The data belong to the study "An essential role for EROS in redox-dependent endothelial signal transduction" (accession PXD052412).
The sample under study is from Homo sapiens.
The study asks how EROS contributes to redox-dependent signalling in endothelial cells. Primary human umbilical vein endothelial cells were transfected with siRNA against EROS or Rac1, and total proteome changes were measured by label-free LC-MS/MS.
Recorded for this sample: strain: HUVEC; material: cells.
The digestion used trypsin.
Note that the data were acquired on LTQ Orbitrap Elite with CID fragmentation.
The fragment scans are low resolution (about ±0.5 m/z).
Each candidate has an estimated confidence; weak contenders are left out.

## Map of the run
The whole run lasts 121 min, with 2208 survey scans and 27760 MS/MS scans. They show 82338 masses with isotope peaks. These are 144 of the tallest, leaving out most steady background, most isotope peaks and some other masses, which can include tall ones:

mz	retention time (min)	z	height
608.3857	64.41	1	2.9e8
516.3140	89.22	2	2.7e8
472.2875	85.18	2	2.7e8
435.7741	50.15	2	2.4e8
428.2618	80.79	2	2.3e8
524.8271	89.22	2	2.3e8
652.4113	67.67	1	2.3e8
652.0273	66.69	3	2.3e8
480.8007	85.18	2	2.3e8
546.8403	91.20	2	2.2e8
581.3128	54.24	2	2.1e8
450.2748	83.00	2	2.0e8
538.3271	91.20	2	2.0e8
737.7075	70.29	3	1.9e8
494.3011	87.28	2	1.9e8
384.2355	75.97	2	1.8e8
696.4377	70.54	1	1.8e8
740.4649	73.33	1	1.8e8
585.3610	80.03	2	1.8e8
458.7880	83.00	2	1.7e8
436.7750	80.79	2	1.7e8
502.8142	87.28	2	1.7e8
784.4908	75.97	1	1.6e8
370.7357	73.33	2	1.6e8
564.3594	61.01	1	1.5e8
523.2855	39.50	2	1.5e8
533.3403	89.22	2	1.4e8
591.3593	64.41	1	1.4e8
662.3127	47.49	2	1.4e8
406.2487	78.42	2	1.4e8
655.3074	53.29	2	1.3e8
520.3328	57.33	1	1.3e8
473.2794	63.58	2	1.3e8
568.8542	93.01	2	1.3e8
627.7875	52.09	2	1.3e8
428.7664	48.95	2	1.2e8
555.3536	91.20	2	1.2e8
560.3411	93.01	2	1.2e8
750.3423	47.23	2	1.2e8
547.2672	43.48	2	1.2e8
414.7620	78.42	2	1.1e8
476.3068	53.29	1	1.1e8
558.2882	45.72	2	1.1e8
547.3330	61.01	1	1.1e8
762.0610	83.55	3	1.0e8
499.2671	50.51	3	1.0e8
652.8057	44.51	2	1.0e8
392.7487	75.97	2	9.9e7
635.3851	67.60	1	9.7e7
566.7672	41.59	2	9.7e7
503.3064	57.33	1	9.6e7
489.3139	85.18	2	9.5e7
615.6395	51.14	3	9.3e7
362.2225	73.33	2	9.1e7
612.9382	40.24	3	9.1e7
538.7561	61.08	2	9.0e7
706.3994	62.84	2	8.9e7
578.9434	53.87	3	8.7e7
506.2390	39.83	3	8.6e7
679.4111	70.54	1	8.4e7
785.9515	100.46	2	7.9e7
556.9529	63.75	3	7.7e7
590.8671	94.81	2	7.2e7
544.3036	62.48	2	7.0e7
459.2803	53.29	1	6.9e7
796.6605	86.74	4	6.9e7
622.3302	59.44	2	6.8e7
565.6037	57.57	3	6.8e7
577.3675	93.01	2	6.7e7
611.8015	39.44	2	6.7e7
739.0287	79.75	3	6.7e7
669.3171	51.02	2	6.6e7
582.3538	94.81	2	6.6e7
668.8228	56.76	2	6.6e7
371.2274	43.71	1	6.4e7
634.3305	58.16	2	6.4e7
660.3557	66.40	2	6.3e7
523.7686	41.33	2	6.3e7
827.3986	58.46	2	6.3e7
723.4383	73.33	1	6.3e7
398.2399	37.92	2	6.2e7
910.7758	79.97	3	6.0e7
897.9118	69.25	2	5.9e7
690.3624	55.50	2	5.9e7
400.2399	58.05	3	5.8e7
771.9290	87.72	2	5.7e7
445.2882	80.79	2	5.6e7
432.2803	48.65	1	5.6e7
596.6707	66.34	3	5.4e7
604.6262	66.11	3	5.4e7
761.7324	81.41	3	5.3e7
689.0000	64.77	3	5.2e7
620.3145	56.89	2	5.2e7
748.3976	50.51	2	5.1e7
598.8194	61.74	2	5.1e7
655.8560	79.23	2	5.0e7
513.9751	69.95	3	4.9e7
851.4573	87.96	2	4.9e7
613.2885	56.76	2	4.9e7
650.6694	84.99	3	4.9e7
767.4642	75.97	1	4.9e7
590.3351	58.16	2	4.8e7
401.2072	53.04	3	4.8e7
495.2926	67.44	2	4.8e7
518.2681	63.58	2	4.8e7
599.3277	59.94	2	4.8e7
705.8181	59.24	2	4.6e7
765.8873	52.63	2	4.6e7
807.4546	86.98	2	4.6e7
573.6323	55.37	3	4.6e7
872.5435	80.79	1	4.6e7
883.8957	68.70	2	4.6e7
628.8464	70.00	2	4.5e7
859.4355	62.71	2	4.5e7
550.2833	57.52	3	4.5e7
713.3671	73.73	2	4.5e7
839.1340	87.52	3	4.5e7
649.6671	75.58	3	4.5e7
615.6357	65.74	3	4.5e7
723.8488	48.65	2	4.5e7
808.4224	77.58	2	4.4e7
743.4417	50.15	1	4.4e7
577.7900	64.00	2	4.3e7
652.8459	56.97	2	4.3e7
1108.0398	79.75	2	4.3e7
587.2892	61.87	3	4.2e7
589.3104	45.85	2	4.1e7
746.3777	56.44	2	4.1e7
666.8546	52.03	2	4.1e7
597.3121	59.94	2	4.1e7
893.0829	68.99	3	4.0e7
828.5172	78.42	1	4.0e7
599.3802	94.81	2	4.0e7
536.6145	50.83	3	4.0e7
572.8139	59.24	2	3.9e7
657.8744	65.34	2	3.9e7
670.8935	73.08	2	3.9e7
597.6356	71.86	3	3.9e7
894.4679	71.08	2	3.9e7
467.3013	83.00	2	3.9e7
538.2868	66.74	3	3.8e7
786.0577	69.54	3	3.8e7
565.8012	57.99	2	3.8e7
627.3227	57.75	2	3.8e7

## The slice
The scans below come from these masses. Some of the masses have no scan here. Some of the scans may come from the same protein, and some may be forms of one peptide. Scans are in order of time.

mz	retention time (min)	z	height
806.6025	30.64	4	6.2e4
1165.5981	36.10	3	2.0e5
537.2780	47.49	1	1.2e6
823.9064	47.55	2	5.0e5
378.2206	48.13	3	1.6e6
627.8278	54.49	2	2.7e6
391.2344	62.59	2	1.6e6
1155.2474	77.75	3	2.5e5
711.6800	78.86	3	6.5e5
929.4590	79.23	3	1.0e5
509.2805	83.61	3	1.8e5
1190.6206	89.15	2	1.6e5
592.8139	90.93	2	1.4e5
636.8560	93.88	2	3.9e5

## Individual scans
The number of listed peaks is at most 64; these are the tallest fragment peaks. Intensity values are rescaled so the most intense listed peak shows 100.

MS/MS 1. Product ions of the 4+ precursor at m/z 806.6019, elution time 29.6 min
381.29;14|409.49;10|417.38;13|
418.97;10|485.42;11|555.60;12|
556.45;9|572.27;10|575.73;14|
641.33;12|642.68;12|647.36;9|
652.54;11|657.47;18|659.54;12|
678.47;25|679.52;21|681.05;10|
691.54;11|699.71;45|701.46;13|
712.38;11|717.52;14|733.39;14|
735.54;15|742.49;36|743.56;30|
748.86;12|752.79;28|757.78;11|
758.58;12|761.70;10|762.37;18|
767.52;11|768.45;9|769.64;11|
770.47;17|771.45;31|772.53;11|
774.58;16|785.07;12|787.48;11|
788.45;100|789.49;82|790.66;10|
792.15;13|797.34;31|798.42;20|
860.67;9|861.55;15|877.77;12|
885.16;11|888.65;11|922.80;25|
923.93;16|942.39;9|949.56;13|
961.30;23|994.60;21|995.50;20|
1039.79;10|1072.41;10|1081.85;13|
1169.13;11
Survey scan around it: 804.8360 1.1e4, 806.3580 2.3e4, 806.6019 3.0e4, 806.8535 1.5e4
Interpretation: LKTDNAGDQHGGGGGGGGGAGAAGGGGGGENYDDPHK isolated at M+1
Probability: 0.60
Other candidates: another sequence or form, 0.40
Source protein: Heterogeneous nuclear ribonucleoprotein L (HNRNPL, P14866), if the peptide is right
Fragment assignments: 381.29 (y3) | 572.27 (b5) | 797.34 (b19 2+) | 861.55 (b21 2+) | 788.45 (b19-H2O 2+)

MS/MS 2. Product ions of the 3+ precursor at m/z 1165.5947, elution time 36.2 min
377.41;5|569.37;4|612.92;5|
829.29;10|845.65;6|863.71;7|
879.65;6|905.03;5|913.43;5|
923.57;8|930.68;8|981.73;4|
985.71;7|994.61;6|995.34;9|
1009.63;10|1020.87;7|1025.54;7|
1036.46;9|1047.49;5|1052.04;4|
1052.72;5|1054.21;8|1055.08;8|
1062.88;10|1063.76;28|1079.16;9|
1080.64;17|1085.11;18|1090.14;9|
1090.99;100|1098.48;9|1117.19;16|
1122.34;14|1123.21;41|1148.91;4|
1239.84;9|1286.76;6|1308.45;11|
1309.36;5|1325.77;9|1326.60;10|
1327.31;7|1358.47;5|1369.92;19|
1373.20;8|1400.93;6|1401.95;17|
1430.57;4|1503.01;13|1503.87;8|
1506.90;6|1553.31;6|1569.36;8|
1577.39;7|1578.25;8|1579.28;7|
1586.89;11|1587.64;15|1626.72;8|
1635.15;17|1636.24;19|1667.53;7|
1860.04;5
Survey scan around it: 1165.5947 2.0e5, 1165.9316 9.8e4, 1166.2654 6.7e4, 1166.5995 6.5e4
Interpretation: KPPPAPQQ[Deamidated]PPPPPAPHPQQHPQQHPQNQAHGK
Probability: 0.30
Other candidates: KPPPAPQ[Deamidated]QPPPPPAPHPQQHPQQHPQNQAHGK, 0.25; KPPPAPQQPPPPPAPHPQQHPQQHPQNQAHGK isolated at M+1, 0.10; another sequence or form, 0.35
Source protein: Cytoskeleton-associated protein 4 (CKAP4, Q07065), if the peptide is right
Fragment assignments (top candidate): 879.65 (y8) | 1369.92 (y12) | 1506.90 (y13) | 1635.15 (y14) | 1860.04 (y16) | 930.68 (y16 2+) | 1325.77 (y24 2+) | 1503.01 (y27 2+) | 1586.89 (y29 2+) | 1090.99 (y30 3+) | 1123.21 (y31 3+) | 845.65 (b8) | 1401.95 (b14) | 995.34 (b19 2+) | 1063.76 (b20 2+) | 1578.25 (b29 2+) | 1117.19 (b31 3+)

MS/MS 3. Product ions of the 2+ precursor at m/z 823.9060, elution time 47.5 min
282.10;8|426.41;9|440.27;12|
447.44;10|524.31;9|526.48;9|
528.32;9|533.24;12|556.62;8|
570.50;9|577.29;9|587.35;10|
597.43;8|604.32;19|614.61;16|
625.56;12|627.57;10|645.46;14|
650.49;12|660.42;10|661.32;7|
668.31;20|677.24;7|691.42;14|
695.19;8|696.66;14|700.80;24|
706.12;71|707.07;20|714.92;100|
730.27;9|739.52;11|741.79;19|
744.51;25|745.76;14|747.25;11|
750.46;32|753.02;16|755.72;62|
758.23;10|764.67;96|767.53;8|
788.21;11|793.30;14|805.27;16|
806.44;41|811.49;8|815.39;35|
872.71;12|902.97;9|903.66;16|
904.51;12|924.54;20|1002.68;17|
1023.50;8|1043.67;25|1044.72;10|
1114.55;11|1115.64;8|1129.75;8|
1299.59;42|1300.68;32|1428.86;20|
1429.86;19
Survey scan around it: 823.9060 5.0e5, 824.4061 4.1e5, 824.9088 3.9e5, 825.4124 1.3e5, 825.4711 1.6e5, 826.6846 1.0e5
Interpretation: FENAAAGNKPEAVEVT
Probability: 0.99
Source protein: Actin-related protein 2/3 complex subunit 2 (ARPC2, O15144)
Fragment assignments: 447.44 (y4) | 744.51 (y7) | 872.71 (y8) | 1043.67 (y10) | 1114.55 (y11) | 750.46 (y15 2+) | 533.24 (b5) | 604.32 (b6) | 903.66 (b9) | 1129.75 (b11) | 1299.59 (b13) | 1428.86 (b14) | 714.92 (b14 2+) | 764.67 (b15 2+) | 677.24 (y14-H2O 2+) | 587.35 (b6-NH3) | 815.39 (p-H2O 2+) | 1044.72 (y10 isotope) | 1115.64 (y11 isotope) | 1300.68 (b13 isotope) | 1429.86 (b14 isotope)

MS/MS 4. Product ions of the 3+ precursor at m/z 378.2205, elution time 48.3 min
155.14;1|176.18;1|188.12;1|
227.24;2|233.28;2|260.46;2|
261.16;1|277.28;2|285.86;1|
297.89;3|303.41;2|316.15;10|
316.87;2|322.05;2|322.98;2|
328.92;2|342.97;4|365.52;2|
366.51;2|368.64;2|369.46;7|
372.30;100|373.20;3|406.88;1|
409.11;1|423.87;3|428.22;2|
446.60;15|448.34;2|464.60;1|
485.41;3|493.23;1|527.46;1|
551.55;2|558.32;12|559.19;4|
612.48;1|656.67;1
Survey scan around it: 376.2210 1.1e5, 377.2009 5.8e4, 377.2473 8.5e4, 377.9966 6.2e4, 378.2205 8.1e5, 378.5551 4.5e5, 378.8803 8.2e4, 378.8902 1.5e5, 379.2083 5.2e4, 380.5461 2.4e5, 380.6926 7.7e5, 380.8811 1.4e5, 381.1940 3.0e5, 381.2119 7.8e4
Interpretation: FLQLLQASGR
Probability: 0.40
Other candidates: another sequence or form, 0.60
Source protein: Probable G-protein coupled receptor 150 (GPR150, Q8NGU9), if the peptide is right
Fragment assignments: 316.15 (y6 2+)

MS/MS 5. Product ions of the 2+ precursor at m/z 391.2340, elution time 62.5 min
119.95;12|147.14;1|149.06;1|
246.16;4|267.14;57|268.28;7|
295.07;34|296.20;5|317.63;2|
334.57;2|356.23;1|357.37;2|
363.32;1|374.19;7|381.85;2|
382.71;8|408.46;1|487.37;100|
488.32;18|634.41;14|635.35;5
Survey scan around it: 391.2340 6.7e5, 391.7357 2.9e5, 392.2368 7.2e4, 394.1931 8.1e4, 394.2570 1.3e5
Interpretation: FFAGLVK
Probability: 0.98
Source protein: Nucleoside diphosphate kinase A (NME1, P15531) (or a close relative)
Fragment assignments: 147.14 (y1) | 246.16 (y2) | 487.37 (y5) | 634.41 (y6) | 317.63 (y6 2+) | 295.07 (b2) | 635.35 (b6) | 267.14 (a2) | 488.32 (y5 isotope)

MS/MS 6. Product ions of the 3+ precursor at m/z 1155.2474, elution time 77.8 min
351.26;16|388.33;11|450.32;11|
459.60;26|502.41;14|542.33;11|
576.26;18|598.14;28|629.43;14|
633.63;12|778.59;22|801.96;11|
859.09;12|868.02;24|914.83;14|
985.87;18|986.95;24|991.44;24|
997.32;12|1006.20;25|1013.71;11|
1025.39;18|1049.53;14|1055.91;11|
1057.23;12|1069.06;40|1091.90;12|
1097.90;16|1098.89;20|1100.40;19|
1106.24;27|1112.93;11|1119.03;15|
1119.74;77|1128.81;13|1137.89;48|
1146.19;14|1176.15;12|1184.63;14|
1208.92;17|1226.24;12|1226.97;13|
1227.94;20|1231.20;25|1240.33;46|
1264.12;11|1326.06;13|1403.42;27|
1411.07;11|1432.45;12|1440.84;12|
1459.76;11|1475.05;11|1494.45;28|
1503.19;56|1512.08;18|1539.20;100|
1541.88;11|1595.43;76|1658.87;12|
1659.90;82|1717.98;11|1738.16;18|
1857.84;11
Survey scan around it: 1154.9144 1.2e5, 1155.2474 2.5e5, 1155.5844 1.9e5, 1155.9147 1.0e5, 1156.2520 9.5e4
Interpretation: QLQEQHYQQYMQQLYQVQLAQQQAALQK isolated at M+1
Probability: 0.15
Other candidates: QLQEQHYQQ[Deamidated]YMQQLYQVQLAQQQAALQK, 0.15; QLQEQHYQQYMQ[Deamidated]QLYQVQLAQQQAALQK, 0.10; QLQEQHYQ[Deamidated]QYMQQLYQVQLAQQQAALQK, 0.10; another sequence or form, 0.50
Source protein: Golgi resident protein GCP60 (ACBD3, Q9H3P7), if the peptide is right
Fragment assignments (top candidate): 388.33 (y3) | 459.60 (y4) | 914.83 (y8) | 985.87 (y9) | 1098.89 (y10) | 1226.97 (y11) | 1326.06 (y12) | 1055.91 (b8) | 1403.42 (b22 2+) | 1503.19 (b24 2+) | 1208.92 (y11-H2O)

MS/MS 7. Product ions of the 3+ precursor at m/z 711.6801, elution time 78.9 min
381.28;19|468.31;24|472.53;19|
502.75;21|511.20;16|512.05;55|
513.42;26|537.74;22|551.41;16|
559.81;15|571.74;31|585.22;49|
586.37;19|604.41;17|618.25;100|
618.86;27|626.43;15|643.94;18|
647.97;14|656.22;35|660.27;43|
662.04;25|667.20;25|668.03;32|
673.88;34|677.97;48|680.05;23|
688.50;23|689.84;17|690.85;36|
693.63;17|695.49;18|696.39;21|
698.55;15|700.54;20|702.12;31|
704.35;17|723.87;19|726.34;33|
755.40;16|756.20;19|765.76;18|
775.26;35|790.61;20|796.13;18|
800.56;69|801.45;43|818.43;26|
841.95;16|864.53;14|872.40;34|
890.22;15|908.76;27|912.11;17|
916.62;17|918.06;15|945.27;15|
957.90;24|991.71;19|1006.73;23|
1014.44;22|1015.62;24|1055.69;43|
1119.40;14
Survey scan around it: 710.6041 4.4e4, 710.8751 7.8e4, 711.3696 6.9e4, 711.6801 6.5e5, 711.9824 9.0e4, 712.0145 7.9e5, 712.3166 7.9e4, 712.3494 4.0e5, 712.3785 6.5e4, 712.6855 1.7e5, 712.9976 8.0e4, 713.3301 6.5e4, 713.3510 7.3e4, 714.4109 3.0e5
Interpretation: KLGDVS[Phospho]PTQIDVSQFGSFK
Probability: 0.90
Other candidates: KLGDVSPT[Phospho]QIDVSQFGSFK, 0.05
Source protein: Microtubule-associated protein 1B (MAP1B, P46821)
Fragment assignments (top candidate): 381.28 (y3) | 585.22 (y5) | 800.56 (y7) | 1014.44 (y9) | 918.06 (y16 2+) | 513.42 (b5) | 1006.73 (b9) | 775.26 (b14 2+) | 696.39 (y6-NH3) | 662.04 (b13-H3PO4 2+) | 702.12 (b13-H2O 2+) | 726.34 (b14-H3PO4 2+) | 945.27 (b18-H3PO4 2+) | 618.25 (b11 2+ or b12-H3PO4 2+) | 586.37 (y5 isotope) | 801.45 (y7 isotope)

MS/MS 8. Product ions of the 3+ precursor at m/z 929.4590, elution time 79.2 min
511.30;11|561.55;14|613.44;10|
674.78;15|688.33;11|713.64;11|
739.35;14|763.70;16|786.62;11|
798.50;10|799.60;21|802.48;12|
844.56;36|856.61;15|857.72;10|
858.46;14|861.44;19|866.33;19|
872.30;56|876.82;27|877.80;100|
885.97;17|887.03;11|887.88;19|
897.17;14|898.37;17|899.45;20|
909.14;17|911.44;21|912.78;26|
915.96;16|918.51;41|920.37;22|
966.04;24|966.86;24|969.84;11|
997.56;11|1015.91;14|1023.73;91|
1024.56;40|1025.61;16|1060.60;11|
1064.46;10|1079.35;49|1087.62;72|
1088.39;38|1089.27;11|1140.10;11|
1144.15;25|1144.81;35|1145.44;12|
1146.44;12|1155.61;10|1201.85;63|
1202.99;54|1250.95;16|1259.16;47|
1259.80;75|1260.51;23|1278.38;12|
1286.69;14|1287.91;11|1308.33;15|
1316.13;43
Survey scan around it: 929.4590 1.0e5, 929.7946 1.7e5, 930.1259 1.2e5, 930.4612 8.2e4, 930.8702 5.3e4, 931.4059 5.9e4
Interpretation: GVLDDLQDNEVLTENEKELVEQEK
Probability: 0.90
Source protein: Caspase recruitment domain-containing protein 8 (CARD8, Q9Y2G2)
Fragment assignments: 844.56 (y14 2+) | 909.14 (y15 2+) | 966.04 (y16 2+) | 1023.73 (y17 2+) | 1087.62 (y18 2+) | 1144.15 (y19 2+) | 1201.85 (y20 2+) | 1259.16 (y21 2+) | 1316.13 (y22 2+) | 877.80 (y22 3+) | 613.44 (b6)

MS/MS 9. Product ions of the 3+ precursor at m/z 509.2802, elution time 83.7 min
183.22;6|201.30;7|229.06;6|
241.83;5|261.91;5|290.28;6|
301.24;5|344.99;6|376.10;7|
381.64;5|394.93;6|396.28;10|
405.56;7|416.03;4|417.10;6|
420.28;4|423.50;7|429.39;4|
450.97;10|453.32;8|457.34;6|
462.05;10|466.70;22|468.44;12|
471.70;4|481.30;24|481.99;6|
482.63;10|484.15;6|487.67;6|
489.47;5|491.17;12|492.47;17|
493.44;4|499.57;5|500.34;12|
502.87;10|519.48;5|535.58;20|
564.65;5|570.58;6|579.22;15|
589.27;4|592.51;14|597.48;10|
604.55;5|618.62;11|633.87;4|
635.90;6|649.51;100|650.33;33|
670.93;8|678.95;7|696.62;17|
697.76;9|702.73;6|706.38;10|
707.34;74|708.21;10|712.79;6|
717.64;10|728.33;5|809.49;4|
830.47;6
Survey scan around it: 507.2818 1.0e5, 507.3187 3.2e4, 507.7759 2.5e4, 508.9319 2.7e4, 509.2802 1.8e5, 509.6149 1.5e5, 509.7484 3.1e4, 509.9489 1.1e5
Interpretation: LDDLFILVEPSHK
Probability: 0.99
Source protein: Plexin-A2 (PLXNA2, O75051)
Fragment assignments: 468.44 (y4) | 597.48 (y5) | 696.62 (y6) | 809.49 (y7) | 405.56 (y7 2+) | 462.05 (y8 2+) | 535.58 (y9 2+) | 649.51 (y11 2+) | 707.34 (y12 2+) | 457.34 (b4) | 604.55 (b5) | 717.64 (b6) | 201.30 (a2) | 697.76 (y6 isotope)

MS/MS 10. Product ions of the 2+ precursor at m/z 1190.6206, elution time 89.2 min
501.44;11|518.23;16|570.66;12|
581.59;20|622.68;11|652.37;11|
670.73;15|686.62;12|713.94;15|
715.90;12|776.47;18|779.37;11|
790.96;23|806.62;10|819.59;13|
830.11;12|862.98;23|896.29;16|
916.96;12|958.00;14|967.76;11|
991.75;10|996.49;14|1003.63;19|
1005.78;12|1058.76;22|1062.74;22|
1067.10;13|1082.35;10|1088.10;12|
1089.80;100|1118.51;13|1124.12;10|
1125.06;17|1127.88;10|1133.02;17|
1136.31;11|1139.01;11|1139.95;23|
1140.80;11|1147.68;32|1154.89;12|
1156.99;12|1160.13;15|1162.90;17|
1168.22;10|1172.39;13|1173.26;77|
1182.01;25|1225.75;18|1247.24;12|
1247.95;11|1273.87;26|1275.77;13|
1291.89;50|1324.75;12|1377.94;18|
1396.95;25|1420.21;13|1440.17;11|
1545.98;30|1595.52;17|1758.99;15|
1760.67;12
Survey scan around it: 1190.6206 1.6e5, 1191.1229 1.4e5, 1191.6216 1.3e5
Interpretation: VISSVISVSMSSNPPTLYELEK
Probability: 0.90
Source protein: Adhesion G protein-coupled receptor L4 (ADGRL4, Q9HBW9)
Fragment assignments: 518.23 (y4) | 1089.80 (y9) | 1377.94 (y12) | 686.62 (b7) | 1003.63 (b10) | 1291.89 (b13) | 501.44 (y4-NH3) | 776.47 (y6-H2O) | 581.59 (b6-H2O) | 1273.87 (b13-H2O or y11-NH3) | 1182.01 (p-H2O 2+)

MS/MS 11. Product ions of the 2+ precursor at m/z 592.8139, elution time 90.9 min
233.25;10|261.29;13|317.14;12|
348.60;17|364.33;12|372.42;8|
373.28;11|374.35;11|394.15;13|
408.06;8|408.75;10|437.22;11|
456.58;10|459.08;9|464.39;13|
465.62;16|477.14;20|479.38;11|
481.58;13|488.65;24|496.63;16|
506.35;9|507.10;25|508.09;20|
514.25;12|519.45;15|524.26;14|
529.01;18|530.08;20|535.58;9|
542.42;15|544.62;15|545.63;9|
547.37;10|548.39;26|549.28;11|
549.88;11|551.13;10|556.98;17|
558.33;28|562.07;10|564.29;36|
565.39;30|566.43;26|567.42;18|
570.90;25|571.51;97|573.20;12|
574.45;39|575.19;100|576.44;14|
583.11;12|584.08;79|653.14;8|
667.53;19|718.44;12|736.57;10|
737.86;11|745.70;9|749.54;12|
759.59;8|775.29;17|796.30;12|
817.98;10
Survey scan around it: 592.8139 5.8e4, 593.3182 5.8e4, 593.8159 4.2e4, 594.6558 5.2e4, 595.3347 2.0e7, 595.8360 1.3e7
Interpretation: unidentified

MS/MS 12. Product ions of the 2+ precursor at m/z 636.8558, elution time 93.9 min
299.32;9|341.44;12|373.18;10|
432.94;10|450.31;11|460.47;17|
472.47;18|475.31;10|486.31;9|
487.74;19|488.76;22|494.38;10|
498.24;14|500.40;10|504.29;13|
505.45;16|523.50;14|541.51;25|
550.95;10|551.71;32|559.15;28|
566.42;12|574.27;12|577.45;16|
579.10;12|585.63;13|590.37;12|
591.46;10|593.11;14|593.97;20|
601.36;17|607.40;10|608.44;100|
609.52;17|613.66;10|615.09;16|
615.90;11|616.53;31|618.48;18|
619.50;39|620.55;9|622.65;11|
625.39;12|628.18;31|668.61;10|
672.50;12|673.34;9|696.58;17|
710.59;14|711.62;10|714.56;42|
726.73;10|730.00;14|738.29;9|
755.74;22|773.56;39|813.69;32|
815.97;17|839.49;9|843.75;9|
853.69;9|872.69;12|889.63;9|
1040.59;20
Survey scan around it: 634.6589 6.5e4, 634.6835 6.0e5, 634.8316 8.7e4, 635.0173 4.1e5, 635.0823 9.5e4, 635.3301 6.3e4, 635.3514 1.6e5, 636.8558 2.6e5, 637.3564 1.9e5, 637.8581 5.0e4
Interpretation: GVDEVTIVNILT
Probability: 0.99
Source protein: Annexin A2 (ANXA2, P07355)
Fragment assignments: 460.47 (y4) | 672.50 (y6) | 773.56 (y7) | 872.69 (y8) | 500.40 (b5) | 601.36 (b6) | 714.56 (b7) | 813.69 (b8) | 1040.59 (b10) | 373.18 (a4) | 628.18 (p-H2O 2+)

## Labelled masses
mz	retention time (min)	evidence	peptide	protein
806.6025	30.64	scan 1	LKTDNAGDQHGGGGGGGGGAGAAGGGGGGENYDDPHK isolated at M+1 (uncertain)	HNRNPL, if the peptide is right
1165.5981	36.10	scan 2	KPPPAPQQ[Deamidated]PPPPPAPHPQQHPQQHPQNQAHGK (only a guess)	CKAP4, if the peptide is right
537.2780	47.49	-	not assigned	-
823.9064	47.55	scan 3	FENAAAGNKPEAVEVT	ARPC2
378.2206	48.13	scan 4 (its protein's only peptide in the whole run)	FLQLLQASGR (only a guess)	GPR150, if the peptide is right (rests on one peptide)
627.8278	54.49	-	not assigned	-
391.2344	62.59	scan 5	FFAGLVK	NME1 (or a close relative)
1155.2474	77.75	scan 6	QLQEQHYQQYMQQLYQVQLAQQQAALQK isolated at M+1 (only a guess)	ACBD3, if the peptide is right
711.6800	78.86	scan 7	KLGDVS[Phospho]PTQIDVSQFGSFK (site uncertain)	MAP1B
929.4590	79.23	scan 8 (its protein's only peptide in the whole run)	GVLDDLQDNEVLTENEKELVEQEK	CARD8 (rests on one peptide)
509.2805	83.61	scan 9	LDDLFILVEPSHK	PLXNA2
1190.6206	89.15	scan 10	VISSVISVSMSSNPPTLYELEK	ADGRL4
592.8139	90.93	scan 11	not assigned	-
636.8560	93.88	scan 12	GVDEVTIVNILT	ANXA2